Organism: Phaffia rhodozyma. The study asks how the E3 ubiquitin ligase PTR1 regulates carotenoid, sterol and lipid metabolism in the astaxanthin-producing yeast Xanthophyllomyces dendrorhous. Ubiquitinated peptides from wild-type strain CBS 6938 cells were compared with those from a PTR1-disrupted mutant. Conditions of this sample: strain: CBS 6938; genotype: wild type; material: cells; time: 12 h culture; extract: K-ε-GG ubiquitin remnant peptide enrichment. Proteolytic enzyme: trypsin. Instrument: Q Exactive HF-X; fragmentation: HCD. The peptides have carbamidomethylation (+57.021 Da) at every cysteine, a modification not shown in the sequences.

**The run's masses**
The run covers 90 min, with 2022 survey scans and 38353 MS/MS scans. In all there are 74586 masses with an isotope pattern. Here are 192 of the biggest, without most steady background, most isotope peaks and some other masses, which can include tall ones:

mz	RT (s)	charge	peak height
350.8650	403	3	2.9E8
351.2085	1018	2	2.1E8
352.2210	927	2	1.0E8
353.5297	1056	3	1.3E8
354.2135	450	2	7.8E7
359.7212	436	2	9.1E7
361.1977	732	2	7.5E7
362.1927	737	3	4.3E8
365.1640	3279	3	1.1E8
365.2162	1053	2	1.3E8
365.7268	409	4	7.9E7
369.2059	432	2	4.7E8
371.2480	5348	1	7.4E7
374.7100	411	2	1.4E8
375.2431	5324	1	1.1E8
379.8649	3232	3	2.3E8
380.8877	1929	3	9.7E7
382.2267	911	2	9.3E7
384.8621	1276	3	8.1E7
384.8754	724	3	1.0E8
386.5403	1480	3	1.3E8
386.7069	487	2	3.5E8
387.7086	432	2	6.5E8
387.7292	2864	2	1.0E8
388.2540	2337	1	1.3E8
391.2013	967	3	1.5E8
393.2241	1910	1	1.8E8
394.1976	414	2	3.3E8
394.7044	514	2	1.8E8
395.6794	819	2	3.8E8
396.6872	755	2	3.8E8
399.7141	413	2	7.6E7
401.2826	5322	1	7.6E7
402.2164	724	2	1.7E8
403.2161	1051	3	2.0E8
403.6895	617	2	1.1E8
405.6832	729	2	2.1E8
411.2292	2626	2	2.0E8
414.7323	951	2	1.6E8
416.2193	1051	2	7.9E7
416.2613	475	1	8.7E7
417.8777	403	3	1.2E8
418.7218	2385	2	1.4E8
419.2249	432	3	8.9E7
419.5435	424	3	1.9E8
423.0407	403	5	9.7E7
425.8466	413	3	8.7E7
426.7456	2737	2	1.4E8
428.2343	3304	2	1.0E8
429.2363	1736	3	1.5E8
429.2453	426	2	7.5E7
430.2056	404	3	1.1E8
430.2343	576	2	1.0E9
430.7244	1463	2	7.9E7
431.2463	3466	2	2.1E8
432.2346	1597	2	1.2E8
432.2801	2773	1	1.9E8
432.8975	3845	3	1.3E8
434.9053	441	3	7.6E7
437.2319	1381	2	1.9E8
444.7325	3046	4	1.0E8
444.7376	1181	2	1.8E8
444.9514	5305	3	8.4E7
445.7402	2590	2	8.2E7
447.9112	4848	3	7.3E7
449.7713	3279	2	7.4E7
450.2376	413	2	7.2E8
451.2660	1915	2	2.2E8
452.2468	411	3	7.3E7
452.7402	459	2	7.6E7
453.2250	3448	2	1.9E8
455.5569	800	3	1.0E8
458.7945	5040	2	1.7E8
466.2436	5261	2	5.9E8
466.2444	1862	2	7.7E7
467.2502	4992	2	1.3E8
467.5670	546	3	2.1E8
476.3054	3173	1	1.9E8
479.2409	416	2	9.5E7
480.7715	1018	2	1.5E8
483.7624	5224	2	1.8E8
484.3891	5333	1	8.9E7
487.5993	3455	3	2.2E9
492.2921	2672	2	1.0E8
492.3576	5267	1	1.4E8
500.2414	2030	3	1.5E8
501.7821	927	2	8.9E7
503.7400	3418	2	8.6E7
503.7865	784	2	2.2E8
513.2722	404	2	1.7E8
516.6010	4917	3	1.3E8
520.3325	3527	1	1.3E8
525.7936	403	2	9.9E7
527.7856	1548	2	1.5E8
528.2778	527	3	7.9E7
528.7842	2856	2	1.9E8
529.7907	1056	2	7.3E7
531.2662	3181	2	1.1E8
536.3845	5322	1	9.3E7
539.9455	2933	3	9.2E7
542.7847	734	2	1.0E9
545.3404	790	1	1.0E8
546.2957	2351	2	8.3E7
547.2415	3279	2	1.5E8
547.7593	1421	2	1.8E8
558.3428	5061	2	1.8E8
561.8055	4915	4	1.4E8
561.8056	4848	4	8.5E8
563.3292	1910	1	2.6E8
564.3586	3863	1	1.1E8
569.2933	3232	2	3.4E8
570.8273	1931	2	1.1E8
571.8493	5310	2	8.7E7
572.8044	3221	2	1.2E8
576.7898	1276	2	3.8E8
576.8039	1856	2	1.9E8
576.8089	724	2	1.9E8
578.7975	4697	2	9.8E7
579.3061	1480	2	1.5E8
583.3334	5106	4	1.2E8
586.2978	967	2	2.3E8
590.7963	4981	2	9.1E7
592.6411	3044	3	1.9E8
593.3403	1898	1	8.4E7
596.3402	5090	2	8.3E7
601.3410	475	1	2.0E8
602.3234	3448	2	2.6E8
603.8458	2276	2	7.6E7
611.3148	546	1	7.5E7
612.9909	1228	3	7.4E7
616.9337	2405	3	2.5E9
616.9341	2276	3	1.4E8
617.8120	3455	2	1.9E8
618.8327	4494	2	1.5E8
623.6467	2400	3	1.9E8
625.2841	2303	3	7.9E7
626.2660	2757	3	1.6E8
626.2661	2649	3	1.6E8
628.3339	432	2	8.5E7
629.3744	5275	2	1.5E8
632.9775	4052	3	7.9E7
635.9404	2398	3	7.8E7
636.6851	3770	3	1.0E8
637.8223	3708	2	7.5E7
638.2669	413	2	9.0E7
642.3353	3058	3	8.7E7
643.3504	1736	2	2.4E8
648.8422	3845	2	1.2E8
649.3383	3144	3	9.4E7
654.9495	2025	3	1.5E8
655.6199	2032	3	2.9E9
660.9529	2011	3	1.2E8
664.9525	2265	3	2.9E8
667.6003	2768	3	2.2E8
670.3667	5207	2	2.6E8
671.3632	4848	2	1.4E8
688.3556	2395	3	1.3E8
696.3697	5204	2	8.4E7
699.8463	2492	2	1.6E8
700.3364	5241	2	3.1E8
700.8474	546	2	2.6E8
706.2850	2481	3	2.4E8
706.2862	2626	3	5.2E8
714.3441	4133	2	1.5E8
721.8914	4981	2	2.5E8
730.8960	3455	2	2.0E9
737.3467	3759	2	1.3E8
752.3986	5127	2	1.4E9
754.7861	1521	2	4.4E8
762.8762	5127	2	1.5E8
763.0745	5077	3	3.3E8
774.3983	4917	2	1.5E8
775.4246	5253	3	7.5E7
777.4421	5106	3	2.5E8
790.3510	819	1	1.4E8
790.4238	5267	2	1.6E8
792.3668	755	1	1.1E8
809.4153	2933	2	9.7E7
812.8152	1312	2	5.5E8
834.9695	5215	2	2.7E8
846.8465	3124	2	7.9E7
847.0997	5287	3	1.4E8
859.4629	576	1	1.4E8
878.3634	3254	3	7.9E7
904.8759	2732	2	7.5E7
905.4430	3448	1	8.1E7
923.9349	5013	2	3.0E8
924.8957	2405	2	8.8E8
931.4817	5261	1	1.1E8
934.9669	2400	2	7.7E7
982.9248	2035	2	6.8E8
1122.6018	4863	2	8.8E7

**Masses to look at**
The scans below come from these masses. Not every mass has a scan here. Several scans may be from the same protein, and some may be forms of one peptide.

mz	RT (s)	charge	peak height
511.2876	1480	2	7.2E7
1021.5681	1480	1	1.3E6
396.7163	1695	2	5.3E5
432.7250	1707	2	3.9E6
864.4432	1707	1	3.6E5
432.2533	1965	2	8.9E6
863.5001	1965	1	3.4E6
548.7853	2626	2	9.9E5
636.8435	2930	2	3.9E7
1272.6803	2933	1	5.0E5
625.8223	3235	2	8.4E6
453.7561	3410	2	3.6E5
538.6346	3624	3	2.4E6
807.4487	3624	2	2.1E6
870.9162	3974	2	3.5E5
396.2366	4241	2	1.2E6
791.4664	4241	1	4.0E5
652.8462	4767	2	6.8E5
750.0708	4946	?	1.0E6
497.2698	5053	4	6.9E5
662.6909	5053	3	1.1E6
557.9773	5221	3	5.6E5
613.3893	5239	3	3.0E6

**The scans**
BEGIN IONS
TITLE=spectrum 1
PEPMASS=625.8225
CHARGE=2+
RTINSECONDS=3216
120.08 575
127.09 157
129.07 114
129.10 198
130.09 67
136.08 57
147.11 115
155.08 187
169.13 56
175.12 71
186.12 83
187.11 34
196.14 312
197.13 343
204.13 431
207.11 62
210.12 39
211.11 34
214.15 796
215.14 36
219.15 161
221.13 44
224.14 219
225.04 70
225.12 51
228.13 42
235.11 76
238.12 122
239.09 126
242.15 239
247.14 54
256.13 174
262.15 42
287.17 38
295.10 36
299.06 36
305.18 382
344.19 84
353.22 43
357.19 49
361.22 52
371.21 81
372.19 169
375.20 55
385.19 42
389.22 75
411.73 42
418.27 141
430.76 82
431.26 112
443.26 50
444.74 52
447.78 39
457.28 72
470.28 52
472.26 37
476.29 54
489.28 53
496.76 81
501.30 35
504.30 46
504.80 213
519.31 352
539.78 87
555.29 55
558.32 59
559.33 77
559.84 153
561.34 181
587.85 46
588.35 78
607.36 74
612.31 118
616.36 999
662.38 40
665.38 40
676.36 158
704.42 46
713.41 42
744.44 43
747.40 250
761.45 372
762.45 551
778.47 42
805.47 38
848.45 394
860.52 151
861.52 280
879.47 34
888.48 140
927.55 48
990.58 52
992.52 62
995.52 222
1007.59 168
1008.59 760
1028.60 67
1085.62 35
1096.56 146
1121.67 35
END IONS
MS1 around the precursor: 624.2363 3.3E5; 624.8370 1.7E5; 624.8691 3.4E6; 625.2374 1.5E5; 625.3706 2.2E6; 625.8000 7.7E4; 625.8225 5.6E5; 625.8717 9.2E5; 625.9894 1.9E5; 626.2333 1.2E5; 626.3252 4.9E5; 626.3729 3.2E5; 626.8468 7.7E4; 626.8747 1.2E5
Explained peaks: 175.12 (y1), 262.15 (y2), 361.22 (y3), 561.34 (y5), 676.36 (y6), 747.40 (y7), 848.45 (y8), 995.52 (y9), 1096.56 (y10), 155.08 (b2), 256.13 (b3), 344.19 (y3-NH3), 443.26 (y4-NH3), 539.78 (y10-H2O(2+)), 238.12 (b3-H2O), 385.19 (b4-H2O), 127.09 (a2), 228.13 (a3), 120.08 (immonium F)
Proposed peptide: GPTFTADTVVSR
Confidence in the match: confident
Source protein: Voltage-dependent ion-selective channel (A0A0F7SW09, Phaffia rhodozyma)

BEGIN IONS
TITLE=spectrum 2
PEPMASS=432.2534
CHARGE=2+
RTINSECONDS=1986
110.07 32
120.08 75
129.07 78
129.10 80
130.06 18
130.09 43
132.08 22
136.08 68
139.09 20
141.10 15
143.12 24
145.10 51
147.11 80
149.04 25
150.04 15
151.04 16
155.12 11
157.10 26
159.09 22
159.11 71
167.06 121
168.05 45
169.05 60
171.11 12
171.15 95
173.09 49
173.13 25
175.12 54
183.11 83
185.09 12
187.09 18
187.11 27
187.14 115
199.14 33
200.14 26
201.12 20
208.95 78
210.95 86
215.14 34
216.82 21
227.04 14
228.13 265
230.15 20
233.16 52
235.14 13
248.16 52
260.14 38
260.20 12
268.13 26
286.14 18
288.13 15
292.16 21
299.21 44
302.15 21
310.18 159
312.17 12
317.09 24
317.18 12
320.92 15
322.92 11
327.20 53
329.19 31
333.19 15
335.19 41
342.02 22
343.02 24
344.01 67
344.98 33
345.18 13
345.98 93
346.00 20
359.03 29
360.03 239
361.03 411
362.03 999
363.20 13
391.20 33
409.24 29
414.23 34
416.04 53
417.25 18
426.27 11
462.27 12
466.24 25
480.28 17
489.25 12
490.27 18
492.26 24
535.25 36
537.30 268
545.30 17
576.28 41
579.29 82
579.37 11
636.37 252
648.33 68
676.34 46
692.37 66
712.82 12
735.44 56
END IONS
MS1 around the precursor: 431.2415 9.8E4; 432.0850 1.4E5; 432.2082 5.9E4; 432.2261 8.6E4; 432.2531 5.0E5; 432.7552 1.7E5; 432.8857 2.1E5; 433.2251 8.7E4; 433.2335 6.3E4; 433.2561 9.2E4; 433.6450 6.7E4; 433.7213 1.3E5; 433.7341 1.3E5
Explained peaks: 147.11 (y1), 310.18 (y2), 409.24 (y3), 480.28 (y4), 537.30 (y5), 636.37 (y6), 735.44 (y7), 129.07 (b2), 228.13 (b3), 327.20 (b4), 129.10 (y1-H2O), 130.09 (y1-NH3), 292.16 (y2-H2O), 462.27 (y4-H2O), 200.14 (a3), 299.21 (a4), 391.20 (internal GAVY), 136.08 (immonium Y)
Proposed peptide: GAVVGAVYK
Confidence in the match: confident
Source protein: Voltage-dependent ion-selective channel (A0A0F7SW09, Phaffia rhodozyma)
Probable second peptide in the scan: TALSYPGR [z=2] - 173.09 (b2), 175.12 (y1), 329.19 (y3), 492.26 (y4), 579.29 (y5), 692.37 (y6)

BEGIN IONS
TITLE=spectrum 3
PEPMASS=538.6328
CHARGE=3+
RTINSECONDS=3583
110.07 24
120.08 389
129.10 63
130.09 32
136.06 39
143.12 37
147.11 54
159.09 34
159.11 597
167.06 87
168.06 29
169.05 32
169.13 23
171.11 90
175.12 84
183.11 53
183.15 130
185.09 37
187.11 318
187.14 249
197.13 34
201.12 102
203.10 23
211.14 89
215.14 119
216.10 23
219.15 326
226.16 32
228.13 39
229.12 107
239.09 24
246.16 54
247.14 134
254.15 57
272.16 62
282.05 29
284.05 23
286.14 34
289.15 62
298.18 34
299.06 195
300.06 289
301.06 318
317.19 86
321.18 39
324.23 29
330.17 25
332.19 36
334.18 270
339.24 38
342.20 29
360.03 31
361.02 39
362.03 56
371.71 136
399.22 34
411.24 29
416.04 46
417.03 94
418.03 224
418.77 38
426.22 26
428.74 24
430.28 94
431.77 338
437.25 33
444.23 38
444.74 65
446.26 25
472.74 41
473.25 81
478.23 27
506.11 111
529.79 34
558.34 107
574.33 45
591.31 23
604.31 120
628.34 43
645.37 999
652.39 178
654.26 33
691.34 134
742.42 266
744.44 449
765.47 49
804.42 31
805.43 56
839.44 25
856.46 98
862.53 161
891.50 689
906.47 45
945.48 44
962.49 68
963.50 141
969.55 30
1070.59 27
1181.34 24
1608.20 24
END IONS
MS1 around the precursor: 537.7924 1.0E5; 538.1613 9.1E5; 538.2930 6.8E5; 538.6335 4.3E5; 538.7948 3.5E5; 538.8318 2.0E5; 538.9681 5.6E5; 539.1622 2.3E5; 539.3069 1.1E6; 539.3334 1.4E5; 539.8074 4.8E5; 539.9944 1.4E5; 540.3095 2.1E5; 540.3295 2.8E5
Explained peaks: 147.11 (y1), 332.19 (y3), 574.33 (y4), 645.37 (y5), 742.42 (y6), 371.71 (y6(2+)), 856.46 (y7), 428.74 (y7(2+)), 969.55 (y8), 1070.59 (y9), 229.12 (b2), 342.20 (b3), 129.10 (y1-H2O), 130.09 (y1-NH3), 628.34 (y5-NH3), 839.44 (y7-NH3), 201.12 (a2)
Proposed peptide: LDLTTTLNPAK[GG]NAK
Confidence in the match: confident
Source protein: Voltage-dependent ion-selective channel (A0A0F7SW09, Phaffia rhodozyma)
Probable second peptide in the scan: SVFVSQLAAR [z=2] - 175.12 (y1), 187.11 (b2), 246.16 (y2), 317.19 (y3), 334.18 (b3), 430.28 (y4), 558.34 (y5), 744.44 (y7), 891.50 (y8)

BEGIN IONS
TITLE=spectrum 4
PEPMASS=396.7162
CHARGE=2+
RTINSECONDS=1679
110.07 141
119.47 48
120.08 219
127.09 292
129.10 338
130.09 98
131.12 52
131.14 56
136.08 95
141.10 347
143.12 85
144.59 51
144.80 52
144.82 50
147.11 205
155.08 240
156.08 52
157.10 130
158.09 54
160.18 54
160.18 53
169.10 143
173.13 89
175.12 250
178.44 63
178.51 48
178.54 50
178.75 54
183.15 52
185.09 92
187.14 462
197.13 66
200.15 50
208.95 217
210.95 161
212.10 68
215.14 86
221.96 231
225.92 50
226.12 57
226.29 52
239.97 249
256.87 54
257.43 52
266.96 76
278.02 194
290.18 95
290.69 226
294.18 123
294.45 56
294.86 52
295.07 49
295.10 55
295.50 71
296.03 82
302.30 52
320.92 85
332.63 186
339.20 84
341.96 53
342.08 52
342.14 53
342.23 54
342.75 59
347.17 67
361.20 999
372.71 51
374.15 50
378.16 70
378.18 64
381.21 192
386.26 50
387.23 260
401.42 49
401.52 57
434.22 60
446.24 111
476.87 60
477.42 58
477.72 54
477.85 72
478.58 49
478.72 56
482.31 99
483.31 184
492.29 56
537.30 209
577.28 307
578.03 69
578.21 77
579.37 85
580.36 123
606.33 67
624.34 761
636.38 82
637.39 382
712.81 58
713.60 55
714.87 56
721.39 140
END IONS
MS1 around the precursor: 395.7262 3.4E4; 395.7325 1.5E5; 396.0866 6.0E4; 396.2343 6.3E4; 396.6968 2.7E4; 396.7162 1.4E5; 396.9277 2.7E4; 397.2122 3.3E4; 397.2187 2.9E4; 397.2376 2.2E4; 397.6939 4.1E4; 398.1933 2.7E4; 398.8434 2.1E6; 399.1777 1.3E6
Explained peaks: 147.11 (y1), 294.18 (y2), 381.21 (y3), 537.30 (y5), 624.34 (y6), 721.39 (y7), 361.20 (y7(2+)), 169.10 (b2), 129.10 (y1-H2O), 130.09 (y1-NH3), 606.33 (y6-H2O), 141.10 (a2), 120.08 (immonium F)
Proposed peptide: APSGVSFK
Confidence in the match: confident
Source protein: Voltage-dependent ion-selective channel (A0A0F7SW09, Phaffia rhodozyma)

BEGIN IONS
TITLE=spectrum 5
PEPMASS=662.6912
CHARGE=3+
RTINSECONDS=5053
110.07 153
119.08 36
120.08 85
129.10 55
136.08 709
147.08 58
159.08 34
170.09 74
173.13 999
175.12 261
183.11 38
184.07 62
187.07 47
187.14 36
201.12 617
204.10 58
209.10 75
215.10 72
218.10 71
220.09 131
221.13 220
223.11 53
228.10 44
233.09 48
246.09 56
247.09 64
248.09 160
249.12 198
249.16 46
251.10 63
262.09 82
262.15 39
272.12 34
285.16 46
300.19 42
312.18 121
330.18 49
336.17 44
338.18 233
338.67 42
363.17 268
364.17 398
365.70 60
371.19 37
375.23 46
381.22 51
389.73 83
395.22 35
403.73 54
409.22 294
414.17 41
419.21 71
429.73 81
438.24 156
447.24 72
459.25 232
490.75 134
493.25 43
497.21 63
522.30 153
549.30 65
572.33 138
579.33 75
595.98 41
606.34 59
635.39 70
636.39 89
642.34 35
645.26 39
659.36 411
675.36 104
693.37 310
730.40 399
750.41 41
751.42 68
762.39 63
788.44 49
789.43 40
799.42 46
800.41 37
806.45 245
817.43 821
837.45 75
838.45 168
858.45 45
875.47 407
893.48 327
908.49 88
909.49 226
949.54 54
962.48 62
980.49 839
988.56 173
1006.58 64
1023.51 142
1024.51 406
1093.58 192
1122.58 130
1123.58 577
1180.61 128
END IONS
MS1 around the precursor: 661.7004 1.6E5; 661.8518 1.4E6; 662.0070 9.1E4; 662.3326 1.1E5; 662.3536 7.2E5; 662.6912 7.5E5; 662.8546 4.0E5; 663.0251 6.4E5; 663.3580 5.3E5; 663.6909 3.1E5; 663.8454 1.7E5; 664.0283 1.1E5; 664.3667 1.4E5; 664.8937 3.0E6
Explained peaks: 175.12 (y1), 312.18 (y2), 459.25 (y3), 572.33 (y4), 659.36 (y5), 330.18 (y5(2+)), 730.40 (y6), 365.70 (y6(2+)), 817.43 (y7), 980.49 (y8), 490.75 (y8(2+)), 1093.58 (y9), 1180.61 (y10), 595.98 (y16(3+)), 201.12 (b2), 338.18 (b3), 409.22 (b4), 522.30 (b5), 579.33 (b6), 693.37 (b7), 806.45 (b8), 403.73 (b8(2+)), 893.48 (b9), 447.24 (b9(2+)), 642.34 (y5-NH3), 799.42 (y7-H2O), 800.41 (y7-NH3), 962.48 (y8-H2O), 183.11 (b2-H2O), 675.36 (b7-H2O), 338.67 (b7-NH3(2+)), 788.44 (b8-H2O), 395.22 (b8-NH3(2+)), 875.47 (b9-H2O), 438.24 (b9-H2O(2+)), 988.56 (b10-H2O), 173.13 (a2), 159.08 (internal SA), 209.10 (internal HA), 223.11 (internal YS-CO), 233.09 (internal YS-H2O), 251.10 (internal YS), 285.16 (internal LGN), 110.07 (immonium H), 120.08 (immonium F), 136.08 (immonium Y)
Proposed peptide: TVHALGNLSIYSASIFHR
Confidence in the match: confident
Source protein: Voltage-dependent ion-selective channel (A0A0F7SW09, Phaffia rhodozyma)

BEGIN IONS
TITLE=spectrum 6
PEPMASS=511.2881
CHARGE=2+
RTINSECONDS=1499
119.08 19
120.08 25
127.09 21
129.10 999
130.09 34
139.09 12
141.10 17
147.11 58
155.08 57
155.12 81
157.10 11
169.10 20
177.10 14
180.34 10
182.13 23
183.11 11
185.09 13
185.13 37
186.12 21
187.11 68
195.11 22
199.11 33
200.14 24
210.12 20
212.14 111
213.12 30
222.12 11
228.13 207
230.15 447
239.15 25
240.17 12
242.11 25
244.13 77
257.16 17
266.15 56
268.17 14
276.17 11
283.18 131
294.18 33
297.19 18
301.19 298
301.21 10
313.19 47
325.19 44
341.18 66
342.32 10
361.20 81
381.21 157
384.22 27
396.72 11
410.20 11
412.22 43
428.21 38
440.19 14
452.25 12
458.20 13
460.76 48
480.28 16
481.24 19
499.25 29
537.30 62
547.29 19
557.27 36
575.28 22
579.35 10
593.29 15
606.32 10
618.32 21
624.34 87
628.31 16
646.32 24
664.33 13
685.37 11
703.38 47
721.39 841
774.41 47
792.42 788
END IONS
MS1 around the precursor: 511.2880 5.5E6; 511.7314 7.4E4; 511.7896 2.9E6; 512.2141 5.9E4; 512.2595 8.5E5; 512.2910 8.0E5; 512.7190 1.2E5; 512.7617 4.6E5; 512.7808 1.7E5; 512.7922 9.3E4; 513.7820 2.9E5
Against scan 4, this peptide measures about 229.14 Da heavier. Recurring here: that scan's y1, y2, y3, y5, y6, y7 and y7(2+).
Explained peaks: 147.11 (y1), 294.18 (y2), 381.21 (y3), 480.28 (y4), 537.30 (y5), 624.34 (y6), 721.39 (y7), 361.20 (y7(2+)), 792.42 (y8), 396.72 (y8(2+)), 460.76 (y9(2+)), 230.15 (b2), 301.19 (b3), 129.10 (y1-H2O), 130.09 (y1-NH3), 276.17 (y2-H2O), 606.32 (y6-H2O), 703.38 (y7-H2O), 774.41 (y8-H2O), 452.25 (y9-NH3(2+)), 212.14 (b2-H2O), 213.12 (b2-NH3), 283.18 (b3-H2O), 141.10 (internal AP-CO), 157.10 (internal GV), 169.10 (internal AP), 185.09 (internal PS), 187.11 (internal VS), 200.14 (internal KA), 242.11 (internal PSG), 244.13 (internal SGV), 297.19 (internal KAP), 341.18 (internal PSGV), 384.22 (internal KAPS), 428.21 (internal PSGVS), 575.28 (internal PSGVSF), 120.08 (immonium F)
Proposed peptide: TKAPSGVSFK
Confidence in the match: confident
Source protein: Voltage-dependent ion-selective channel (A0A0F7SW09, Phaffia rhodozyma)

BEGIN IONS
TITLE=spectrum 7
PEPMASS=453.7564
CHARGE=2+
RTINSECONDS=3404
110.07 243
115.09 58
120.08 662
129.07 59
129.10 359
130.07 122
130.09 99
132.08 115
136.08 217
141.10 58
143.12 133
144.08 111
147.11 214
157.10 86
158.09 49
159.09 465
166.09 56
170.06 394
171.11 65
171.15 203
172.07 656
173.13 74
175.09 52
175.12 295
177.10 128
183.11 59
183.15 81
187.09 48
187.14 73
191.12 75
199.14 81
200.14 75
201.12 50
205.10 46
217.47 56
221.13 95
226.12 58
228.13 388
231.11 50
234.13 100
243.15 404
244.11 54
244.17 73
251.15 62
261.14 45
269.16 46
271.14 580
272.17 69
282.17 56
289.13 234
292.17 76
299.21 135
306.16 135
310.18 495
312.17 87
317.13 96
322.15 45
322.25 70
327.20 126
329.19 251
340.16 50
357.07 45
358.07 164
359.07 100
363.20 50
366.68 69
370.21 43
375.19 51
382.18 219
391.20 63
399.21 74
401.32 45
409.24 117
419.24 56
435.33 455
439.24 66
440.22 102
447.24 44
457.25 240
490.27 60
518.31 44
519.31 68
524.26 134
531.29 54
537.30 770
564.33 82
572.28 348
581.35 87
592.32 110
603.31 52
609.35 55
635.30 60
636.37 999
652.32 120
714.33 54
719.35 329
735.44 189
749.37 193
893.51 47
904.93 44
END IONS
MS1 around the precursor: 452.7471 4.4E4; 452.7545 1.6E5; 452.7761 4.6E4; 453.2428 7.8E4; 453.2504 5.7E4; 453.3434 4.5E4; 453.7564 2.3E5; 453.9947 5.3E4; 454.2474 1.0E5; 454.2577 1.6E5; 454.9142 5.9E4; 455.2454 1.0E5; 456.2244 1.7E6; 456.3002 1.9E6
Compared with scan 2, this peptide measures about 43.01 Da heavier. Shared peaks include that scan's y1, y2, y3, y5, y6 and y7. Moved by the same mass: that scan's b2 to 172.07, b3 to 271.14, b4 to 370.21.
Explained peaks: 147.11 (y1), 310.18 (y2), 409.24 (y3), 537.30 (y5), 636.37 (y6), 735.44 (y7), 172.07 (b2), 271.14 (b3), 370.21 (b4), 129.10 (y1-H2O), 130.09 (y1-NH3), 292.17 (y2-H2O), 144.08 (a2), 243.15 (a3), 228.13 (internal VGA), 327.20 (internal AVVG), 391.20 (internal GAVY), 136.08 (immonium Y)
Proposed peptide: [Carbamyl]-GAVVGAVYK
Confidence in the match: probable
Source protein: Voltage-dependent ion-selective channel (A0A0F7SW09, Phaffia rhodozyma)

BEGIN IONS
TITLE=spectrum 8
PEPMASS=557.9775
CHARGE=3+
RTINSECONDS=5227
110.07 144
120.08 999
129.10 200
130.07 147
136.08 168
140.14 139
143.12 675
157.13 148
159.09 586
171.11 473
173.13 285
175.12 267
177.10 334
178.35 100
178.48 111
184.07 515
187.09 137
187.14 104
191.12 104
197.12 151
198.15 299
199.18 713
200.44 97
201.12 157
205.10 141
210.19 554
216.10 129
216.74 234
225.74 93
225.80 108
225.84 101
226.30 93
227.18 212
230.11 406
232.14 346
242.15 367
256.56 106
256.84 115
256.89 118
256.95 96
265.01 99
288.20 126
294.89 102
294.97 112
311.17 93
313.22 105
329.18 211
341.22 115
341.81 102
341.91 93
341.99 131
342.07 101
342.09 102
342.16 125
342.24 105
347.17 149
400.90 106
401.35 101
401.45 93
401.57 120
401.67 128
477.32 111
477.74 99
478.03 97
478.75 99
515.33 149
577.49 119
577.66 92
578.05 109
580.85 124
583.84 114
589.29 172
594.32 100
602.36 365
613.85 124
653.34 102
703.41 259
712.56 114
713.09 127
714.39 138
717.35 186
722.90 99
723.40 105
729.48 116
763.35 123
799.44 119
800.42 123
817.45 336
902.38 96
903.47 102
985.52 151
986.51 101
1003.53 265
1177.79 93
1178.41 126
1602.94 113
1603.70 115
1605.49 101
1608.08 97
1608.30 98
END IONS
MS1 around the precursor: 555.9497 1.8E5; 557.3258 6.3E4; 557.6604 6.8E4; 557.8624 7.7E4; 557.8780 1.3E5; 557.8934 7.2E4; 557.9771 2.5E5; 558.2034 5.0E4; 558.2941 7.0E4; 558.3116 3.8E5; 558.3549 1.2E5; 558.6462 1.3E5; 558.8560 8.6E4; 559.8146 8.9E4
Explained peaks: 175.12 (y1), 288.20 (y2), 515.33 (y4), 602.36 (y5), 703.41 (y6), 817.45 (y7), 1003.53 (y8), 171.11 (b2), 242.15 (b3), 341.22 (b4), 799.44 (y7-H2O), 800.42 (y7-NH3), 985.52 (y8-H2O), 986.51 (y8-NH3), 143.12 (a2), 313.22 (a4), 311.17 (internal VTQ-H2O), 329.18 (internal VTQ), 159.09 (immonium W)
Proposed peptide: GLAVTQVWNTSNLLR
Confidence in the match: confident
Source protein: Voltage-dependent ion-selective channel (A0A0F7SW09, Phaffia rhodozyma)

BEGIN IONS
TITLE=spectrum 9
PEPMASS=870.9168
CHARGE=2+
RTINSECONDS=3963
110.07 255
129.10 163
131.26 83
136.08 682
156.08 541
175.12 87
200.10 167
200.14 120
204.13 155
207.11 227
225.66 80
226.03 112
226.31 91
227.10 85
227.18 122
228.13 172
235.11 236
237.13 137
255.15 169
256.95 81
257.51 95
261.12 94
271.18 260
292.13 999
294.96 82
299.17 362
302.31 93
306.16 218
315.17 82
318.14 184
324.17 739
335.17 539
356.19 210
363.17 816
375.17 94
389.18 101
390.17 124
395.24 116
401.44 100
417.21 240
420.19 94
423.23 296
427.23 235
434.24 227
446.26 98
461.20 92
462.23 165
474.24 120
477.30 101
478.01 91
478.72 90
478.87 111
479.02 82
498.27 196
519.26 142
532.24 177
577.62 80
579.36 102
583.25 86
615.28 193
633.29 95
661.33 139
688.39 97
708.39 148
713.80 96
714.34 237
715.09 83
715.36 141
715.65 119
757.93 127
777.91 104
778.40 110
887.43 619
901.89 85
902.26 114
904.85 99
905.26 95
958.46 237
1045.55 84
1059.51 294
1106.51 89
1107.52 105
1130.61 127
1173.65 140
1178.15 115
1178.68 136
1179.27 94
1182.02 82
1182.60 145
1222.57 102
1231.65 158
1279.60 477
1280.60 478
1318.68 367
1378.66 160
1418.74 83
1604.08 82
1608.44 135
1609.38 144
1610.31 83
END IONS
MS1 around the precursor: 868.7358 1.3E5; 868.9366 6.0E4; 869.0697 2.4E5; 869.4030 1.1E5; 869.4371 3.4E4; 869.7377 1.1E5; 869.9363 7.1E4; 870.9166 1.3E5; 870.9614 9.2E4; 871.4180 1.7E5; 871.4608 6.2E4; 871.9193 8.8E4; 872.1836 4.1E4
Explained peaks: 156.08 (y1), 255.15 (y2), 356.19 (y3), 427.23 (y4), 498.27 (y5), 661.33 (y6), 887.43 (y8), 958.46 (y9), 1059.51 (y10), 1222.57 (y11), 1279.60 (y12), 1378.66 (y13), 235.11 (b2), 292.13 (b3), 363.17 (b4), 462.23 (b5), 519.26 (b6), 237.13 (y2-H2O), 207.11 (a2), 335.17 (a4), 434.24 (a5), 200.10 (internal AGA), 228.13 (internal GAV), 299.17 (internal AGAV), 390.17 (internal PEY), 461.20 (internal APEY), 532.24 (internal PEYAA), 633.29 (internal PEYAAT), 110.07 (immonium H), 136.08 (immonium Y), 1280.60 (y12 iso1)
Proposed peptide: YAGAVGYTAPEYAATVH
Confidence in the match: confident
Source protein: Voltage-dependent ion-selective channel (A0A0F7SW09, Phaffia rhodozyma)

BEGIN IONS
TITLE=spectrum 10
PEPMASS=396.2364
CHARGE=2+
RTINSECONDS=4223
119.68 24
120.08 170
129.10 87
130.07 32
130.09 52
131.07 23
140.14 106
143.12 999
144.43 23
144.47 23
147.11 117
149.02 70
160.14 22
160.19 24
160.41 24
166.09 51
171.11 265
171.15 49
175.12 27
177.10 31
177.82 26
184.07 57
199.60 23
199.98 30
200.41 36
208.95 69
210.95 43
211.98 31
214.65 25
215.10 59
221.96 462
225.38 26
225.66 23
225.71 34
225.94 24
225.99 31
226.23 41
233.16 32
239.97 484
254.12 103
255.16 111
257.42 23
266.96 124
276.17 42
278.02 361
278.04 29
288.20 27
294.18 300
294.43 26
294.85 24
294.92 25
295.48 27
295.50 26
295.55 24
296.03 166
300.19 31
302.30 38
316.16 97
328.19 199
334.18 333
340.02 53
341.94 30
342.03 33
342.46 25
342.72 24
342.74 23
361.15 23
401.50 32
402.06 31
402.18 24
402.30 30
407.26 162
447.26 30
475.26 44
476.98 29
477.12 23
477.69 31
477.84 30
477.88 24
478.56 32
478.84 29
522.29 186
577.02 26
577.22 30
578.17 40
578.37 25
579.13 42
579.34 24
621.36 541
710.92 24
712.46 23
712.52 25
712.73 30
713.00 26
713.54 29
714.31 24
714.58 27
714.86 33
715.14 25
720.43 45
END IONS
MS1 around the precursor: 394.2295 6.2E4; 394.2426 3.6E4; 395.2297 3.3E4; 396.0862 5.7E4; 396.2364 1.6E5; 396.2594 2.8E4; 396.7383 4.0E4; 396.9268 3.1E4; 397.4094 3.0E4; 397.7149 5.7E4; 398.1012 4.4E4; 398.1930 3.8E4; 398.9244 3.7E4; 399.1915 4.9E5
Explained peaks: 147.11 (y1), 294.18 (y2), 407.26 (y3), 522.29 (y4), 621.36 (y5), 720.43 (y6), 171.11 (b2), 129.10 (y1-H2O), 130.09 (y1-NH3), 276.17 (y2-H2O), 143.12 (a2), 328.19 (internal VDL), 475.26 (internal VDLF), 120.08 (immonium F)
Proposed peptide: AVVDLFK
Confidence in the match: confident
Source protein: Voltage-dependent ion-selective channel (A0A0F7SW09, Phaffia rhodozyma)

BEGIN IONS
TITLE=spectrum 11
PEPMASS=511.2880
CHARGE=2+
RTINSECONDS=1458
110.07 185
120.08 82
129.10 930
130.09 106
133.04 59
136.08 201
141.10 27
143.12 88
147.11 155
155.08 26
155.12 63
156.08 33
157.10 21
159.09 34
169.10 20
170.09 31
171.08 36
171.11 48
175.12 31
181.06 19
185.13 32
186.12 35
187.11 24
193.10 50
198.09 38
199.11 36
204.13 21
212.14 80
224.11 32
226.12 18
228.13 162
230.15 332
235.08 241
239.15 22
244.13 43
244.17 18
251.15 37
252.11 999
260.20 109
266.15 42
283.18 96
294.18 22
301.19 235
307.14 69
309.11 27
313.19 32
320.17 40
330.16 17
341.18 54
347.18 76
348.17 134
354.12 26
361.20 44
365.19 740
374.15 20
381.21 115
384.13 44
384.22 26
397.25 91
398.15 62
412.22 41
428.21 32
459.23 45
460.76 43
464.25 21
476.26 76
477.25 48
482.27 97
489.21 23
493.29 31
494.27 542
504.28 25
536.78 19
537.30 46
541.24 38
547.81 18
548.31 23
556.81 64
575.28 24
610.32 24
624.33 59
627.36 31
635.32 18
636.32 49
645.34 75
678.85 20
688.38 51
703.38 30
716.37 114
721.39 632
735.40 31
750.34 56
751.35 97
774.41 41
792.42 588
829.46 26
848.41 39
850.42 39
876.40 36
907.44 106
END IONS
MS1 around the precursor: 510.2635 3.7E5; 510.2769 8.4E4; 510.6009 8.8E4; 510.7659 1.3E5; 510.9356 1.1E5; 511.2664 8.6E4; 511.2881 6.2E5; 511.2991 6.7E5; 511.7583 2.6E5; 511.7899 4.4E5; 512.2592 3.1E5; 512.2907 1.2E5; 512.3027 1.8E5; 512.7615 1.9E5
The same precursor as scan 6. Recurring here: that scan's y2, y3, y5, y6, y7, y7(2+), y8 and y9(2+).
Explained peaks: 147.11 (y1), 294.18 (y2), 381.21 (y3), 537.30 (y5), 624.33 (y6), 721.39 (y7), 361.20 (y7(2+)), 792.42 (y8), 460.76 (y9(2+)), 230.15 (b2), 301.19 (b3), 129.10 (y1-H2O), 130.09 (y1-NH3), 703.38 (y7-H2O), 774.41 (y8-H2O), 212.14 (b2-H2O), 283.18 (b3-H2O), 226.12 (internal SGV-H2O), 244.13 (internal SGV), 341.18 (internal PSGV), 384.22 (internal KAPS), 428.21 (internal PSGVS), 575.28 (internal PSGVSF), 120.08 (immonium F)
Proposed peptide: TKAPSGVSFK
Confidence in the match: confident
Source protein: Voltage-dependent ion-selective channel (A0A0F7SW09, Phaffia rhodozyma)
Probable second peptide in the scan: RLPDYACK [z=2] - 307.14 (y2), 482.27 (b4), 541.24 (y4), 645.34 (b5), 716.37 (b6), 876.40 (b7)

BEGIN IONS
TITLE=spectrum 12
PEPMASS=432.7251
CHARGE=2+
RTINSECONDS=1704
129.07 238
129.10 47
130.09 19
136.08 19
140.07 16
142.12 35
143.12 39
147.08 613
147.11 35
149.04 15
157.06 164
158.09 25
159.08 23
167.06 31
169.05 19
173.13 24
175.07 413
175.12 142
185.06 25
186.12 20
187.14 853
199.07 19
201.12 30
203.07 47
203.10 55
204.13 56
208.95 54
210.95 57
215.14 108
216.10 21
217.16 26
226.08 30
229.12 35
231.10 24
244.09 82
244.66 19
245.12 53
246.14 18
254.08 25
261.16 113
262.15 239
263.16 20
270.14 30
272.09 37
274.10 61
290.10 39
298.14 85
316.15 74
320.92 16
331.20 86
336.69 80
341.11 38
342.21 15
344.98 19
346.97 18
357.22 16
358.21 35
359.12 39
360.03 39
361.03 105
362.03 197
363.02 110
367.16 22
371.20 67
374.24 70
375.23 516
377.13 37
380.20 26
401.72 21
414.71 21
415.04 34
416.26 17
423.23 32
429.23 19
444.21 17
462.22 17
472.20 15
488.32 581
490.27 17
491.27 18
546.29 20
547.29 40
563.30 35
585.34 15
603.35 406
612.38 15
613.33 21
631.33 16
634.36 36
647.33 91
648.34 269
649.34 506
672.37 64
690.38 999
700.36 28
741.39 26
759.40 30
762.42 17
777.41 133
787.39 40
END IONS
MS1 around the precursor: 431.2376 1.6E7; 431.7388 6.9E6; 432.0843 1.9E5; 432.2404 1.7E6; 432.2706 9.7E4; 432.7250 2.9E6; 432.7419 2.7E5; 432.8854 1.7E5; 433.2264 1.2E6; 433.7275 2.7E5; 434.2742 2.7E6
Explained peaks: 175.12 (y1), 262.15 (y2), 375.23 (y3), 488.32 (y4), 244.66 (y4(2+)), 603.35 (y5), 690.38 (y6), 777.41 (y7), 175.07 (b2), 377.13 (b4), 158.09 (y1-NH3), 245.12 (y2-NH3), 357.22 (y3-H2O), 358.21 (y3-NH3), 585.34 (y5-H2O), 672.37 (y6-H2O), 336.69 (y6-H2O(2+)), 759.40 (y7-H2O), 380.20 (y7-H2O(2+)), 157.06 (b2-H2O), 244.09 (b3-H2O), 359.12 (b4-H2O), 472.20 (b5-H2O), 147.08 (a2), 173.13 (internal LS-CO), 185.06 (internal SD-H2O), 201.12 (internal LS), 203.07 (internal SD), 229.12 (internal DL), 272.09 (internal SSD-H2O), 290.10 (internal SSD), 298.14 (internal SDL-H2O), 316.15 (internal SDL), 429.23 (internal SDLL)
Proposed peptide: SSSDLLSR
Confidence in the match: confident
Source protein: Voltage-dependent ion-selective channel (A0A0F7SW09, Phaffia rhodozyma)
Probable second peptide in the scan: TITGDLGGK [z=2] - 147.11 (y1), 204.13 (y2), 215.14 (b2), 261.16 (y3), 374.24 (y4), 546.29 (y6), 647.33 (y7)

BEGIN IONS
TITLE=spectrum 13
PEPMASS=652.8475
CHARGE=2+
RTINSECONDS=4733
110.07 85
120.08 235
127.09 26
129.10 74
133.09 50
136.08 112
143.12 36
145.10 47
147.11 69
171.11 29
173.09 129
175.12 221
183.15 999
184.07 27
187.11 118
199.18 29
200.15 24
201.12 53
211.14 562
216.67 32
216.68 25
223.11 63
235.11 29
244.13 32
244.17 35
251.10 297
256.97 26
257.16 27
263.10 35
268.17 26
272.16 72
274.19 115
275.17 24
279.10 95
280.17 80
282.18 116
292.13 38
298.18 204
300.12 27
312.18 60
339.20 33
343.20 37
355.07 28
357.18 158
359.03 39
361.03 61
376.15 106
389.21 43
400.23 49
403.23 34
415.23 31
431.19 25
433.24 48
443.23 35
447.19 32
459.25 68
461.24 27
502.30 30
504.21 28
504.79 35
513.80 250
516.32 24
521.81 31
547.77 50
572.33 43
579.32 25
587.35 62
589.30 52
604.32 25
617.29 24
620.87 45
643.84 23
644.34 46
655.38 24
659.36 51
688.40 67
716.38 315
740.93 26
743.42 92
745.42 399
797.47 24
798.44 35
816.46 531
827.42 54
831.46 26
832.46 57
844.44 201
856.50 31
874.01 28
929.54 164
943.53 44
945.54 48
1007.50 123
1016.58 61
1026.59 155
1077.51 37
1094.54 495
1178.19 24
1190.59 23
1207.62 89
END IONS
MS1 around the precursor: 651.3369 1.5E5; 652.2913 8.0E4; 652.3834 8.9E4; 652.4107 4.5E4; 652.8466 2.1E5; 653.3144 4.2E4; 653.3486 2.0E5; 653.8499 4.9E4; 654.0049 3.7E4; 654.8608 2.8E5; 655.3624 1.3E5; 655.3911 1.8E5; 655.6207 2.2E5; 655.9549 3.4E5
Explained peaks: 175.12 (y1), 274.19 (y2), 403.23 (y3), 516.32 (y4), 587.35 (y5), 688.40 (y6), 745.42 (y7), 816.46 (y8), 929.54 (y9), 1026.59 (y10), 513.80 (y10(2+)), 279.10 (b2), 376.15 (b3), 617.29 (b6), 257.16 (y2-NH3), 798.44 (y8-H2O), 504.79 (y10-H2O(2+)), 251.10 (a2), 589.30 (a6), 643.84 (precursor-H2O(2+)), 644.34 (precursor-NH3(2+)), 282.18 (internal PLA), 339.20 (internal PLAG), 343.20 (internal LAGT), 136.08 (immonium Y)
Proposed peptide: DYPLAGTALEVR
Confidence in the match: confident
Source protein: Voltage-dependent ion-selective channel (A0A0F7SW09, Phaffia rhodozyma)

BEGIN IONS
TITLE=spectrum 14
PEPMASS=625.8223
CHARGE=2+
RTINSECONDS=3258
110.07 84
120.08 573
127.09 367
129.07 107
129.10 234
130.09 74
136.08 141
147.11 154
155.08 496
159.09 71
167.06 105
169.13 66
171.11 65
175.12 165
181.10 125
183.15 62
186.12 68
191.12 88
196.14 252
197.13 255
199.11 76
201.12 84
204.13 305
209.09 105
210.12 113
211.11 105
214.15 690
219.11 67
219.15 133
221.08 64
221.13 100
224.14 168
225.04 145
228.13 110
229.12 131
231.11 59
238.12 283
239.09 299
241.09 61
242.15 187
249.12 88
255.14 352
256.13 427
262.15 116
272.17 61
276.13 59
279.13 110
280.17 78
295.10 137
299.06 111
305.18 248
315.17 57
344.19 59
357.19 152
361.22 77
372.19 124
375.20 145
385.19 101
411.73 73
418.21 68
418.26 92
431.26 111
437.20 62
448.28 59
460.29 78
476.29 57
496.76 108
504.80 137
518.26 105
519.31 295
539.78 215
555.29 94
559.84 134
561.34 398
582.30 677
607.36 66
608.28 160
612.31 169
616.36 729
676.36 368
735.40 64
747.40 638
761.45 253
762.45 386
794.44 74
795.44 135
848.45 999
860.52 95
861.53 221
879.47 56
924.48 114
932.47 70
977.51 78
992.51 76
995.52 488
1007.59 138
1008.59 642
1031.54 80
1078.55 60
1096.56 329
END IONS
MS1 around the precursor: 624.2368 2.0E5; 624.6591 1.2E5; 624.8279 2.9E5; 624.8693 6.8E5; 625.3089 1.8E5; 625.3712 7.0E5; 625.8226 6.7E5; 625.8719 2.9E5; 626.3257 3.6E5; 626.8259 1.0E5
Same precursor as scan 1. The peaks in common include scan 1's y2, y3, y5, y6, y7, y8, y9 and y10.
Explained peaks: 175.12 (y1), 262.15 (y2), 361.22 (y3), 460.29 (y4), 561.34 (y5), 676.36 (y6), 747.40 (y7), 848.45 (y8), 995.52 (y9), 1096.56 (y10), 155.08 (b2), 256.13 (b3), 344.19 (y3-NH3), 977.51 (y9-H2O), 1078.55 (y10-H2O), 539.78 (y10-H2O(2+)), 238.12 (b3-H2O), 385.19 (b4-H2O), 127.09 (a2), 228.13 (a3), 518.26 (internal PTFTA), 120.08 (immonium F)
Proposed peptide: GPTFTADTVVSR
Confidence in the match: confident
Source protein: Voltage-dependent ion-selective channel (A0A0F7SW09, Phaffia rhodozyma)

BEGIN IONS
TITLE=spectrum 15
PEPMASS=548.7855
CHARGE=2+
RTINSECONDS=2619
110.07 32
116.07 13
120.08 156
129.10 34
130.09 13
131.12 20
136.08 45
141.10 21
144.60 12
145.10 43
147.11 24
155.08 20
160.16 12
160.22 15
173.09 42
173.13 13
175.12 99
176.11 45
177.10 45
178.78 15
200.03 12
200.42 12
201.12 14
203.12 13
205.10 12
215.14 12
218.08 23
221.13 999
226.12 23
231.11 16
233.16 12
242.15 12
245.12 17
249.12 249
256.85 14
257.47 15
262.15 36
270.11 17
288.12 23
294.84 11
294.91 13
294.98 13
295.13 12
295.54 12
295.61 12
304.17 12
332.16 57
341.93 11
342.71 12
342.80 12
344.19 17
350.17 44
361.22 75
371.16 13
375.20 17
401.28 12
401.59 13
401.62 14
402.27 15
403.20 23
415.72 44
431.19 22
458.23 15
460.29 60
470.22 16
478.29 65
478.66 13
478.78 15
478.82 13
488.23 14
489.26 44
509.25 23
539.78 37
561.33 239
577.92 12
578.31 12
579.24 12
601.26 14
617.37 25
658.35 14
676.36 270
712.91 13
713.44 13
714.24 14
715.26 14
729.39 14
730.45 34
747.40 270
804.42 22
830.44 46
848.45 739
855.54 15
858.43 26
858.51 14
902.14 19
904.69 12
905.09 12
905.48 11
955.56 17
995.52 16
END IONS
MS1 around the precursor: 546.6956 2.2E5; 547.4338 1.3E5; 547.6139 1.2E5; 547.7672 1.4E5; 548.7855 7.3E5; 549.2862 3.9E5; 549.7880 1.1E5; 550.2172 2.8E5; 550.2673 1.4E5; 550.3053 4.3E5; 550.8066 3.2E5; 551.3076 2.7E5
Compared with scan 14, this peptide measures about 154.07 Da lighter. Recurring here: scan 14's y2, y3, y4, y5, y6, y7, y8 and y9.
Explained peaks: 175.12 (y1), 262.15 (y2), 361.22 (y3), 460.29 (y4), 561.33 (y5), 676.36 (y6), 747.40 (y7), 848.45 (y8), 995.52 (y9), 249.12 (b2), 350.17 (b3), 245.12 (y2-NH3), 344.19 (y3-NH3), 658.35 (y6-H2O), 729.39 (y7-H2O), 830.44 (y8-H2O), 415.72 (y8-H2O(2+)), 489.26 (y9-H2O(2+)), 231.11 (b2-H2O), 332.16 (b3-H2O), 403.20 (b4-H2O), 221.13 (a2), 539.78 (precursor-H2O(2+)), 145.10 (internal TA-CO), 155.08 (internal TA-H2O), 173.09 (internal TA), 173.13 (internal TV-CO), 201.12 (internal TV), 270.11 (internal TAD-H2O), 288.12 (internal TAD), 120.08 (immonium F)
Proposed peptide: TFTADTVVSR
Confidence in the match: confident
Source protein: Voltage-dependent ion-selective channel (A0A0F7SW09, Phaffia rhodozyma)

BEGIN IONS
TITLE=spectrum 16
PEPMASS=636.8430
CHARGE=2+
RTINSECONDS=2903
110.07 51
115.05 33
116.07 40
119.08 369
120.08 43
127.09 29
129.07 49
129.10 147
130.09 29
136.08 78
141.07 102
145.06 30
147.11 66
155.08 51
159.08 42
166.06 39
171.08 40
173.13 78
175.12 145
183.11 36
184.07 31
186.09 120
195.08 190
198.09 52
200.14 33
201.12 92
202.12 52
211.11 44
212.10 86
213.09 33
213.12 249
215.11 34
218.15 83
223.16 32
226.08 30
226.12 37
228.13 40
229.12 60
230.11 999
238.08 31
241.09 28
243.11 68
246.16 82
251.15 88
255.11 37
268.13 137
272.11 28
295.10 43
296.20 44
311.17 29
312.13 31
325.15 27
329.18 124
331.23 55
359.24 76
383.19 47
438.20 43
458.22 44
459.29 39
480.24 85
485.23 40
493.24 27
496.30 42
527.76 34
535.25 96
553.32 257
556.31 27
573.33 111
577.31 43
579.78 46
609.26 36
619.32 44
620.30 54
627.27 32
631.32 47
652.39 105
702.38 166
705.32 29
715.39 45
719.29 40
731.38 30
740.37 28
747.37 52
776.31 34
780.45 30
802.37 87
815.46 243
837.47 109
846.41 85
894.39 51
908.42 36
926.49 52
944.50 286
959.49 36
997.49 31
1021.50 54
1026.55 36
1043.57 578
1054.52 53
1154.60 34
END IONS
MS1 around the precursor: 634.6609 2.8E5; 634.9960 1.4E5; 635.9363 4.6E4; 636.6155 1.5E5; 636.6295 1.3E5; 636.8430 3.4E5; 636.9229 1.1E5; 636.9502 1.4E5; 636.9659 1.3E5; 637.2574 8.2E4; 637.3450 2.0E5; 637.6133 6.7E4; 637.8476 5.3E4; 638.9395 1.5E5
Explained peaks: 147.11 (y1), 218.15 (y2), 331.23 (y3), 459.29 (y4), 573.33 (y5), 702.38 (y6), 815.46 (y7), 944.50 (y8), 1043.57 (y9), 230.11 (b2), 329.18 (b3), 458.22 (b4), 129.10 (y1-H2O), 130.09 (y1-NH3), 200.14 (y2-H2O), 201.12 (y2-NH3), 556.31 (y5-NH3), 926.49 (y8-H2O), 1026.55 (y9-NH3), 1154.60 (y10-NH3), 577.31 (y10-H2O(2+)), 212.10 (b2-H2O), 213.09 (b2-NH3), 311.17 (b3-H2O), 202.12 (a2), 211.11 (internal VE-H2O), 215.11 (internal NQ-CO), 228.13 (internal QV), 229.12 (internal VE), 243.11 (internal NQ), 485.23 (internal LENQ)
Proposed peptide: TQVELENQLAK
Confidence in the match: confident
Source protein: Voltage-dependent ion-selective channel (A0A0F7SW09, Phaffia rhodozyma)

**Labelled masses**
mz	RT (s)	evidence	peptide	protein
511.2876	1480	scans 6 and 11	TKAPSGVSFK	Voltage-dependent ion-selective channel (A0A0F7SW09)
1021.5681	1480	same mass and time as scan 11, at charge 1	TKAPSGVSFK	Voltage-dependent ion-selective channel (A0A0F7SW09)
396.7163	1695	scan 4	APSGVSFK	Voltage-dependent ion-selective channel (A0A0F7SW09)
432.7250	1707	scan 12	SSSDLLSR	Voltage-dependent ion-selective channel (A0A0F7SW09)
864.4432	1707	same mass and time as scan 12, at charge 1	SSSDLLSR	Voltage-dependent ion-selective channel (A0A0F7SW09)
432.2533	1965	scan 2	GAVVGAVYK	Voltage-dependent ion-selective channel (A0A0F7SW09)
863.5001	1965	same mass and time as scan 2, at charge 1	GAVVGAVYK	Voltage-dependent ion-selective channel (A0A0F7SW09)
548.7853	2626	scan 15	TFTADTVVSR	Voltage-dependent ion-selective channel (A0A0F7SW09)
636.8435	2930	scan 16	TQVELENQLAK	Voltage-dependent ion-selective channel (A0A0F7SW09)
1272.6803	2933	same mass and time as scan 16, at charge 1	TQVELENQLAK	Voltage-dependent ion-selective channel (A0A0F7SW09)
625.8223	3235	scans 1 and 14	GPTFTADTVVSR	Voltage-dependent ion-selective channel (A0A0F7SW09)
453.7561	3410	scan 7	[Carbamyl]-GAVVGAVYK	Voltage-dependent ion-selective channel (A0A0F7SW09)
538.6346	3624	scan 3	LDLTTTLNPAK[GG]NAK	Voltage-dependent ion-selective channel (A0A0F7SW09)
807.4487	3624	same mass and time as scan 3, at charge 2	LDLTTTLNPAK[GG]NAK	Voltage-dependent ion-selective channel (A0A0F7SW09)
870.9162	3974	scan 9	YAGAVGYTAPEYAATVH	Voltage-dependent ion-selective channel (A0A0F7SW09)
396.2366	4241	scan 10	AVVDLFK	Voltage-dependent ion-selective channel (A0A0F7SW09)
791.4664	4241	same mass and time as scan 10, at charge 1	AVVDLFK	Voltage-dependent ion-selective channel (A0A0F7SW09)
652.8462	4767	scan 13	DYPLAGTALEVR	Voltage-dependent ion-selective channel (A0A0F7SW09)
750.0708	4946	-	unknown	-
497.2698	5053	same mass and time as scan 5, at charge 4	TVHALGNLSIYSASIFHR	Voltage-dependent ion-selective channel (A0A0F7SW09)
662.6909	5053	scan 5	TVHALGNLSIYSASIFHR	Voltage-dependent ion-selective channel (A0A0F7SW09)
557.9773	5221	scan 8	GLAVTQVWNTSNLLR	Voltage-dependent ion-selective channel (A0A0F7SW09)
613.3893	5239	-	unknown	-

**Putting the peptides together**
- Scans 1, 2, 3, 4, 5, 6, 7, 8, 9, 10, 11, 12, 13, 14, 15 and 16: 13 peptides of Voltage-dependent ion-selective channel (A0A0F7SW09, Phaffia rhodozyma). These scans cover residues 15-44, 70-95, 99-121, 129-147 and 168-199 of its 1167 residues.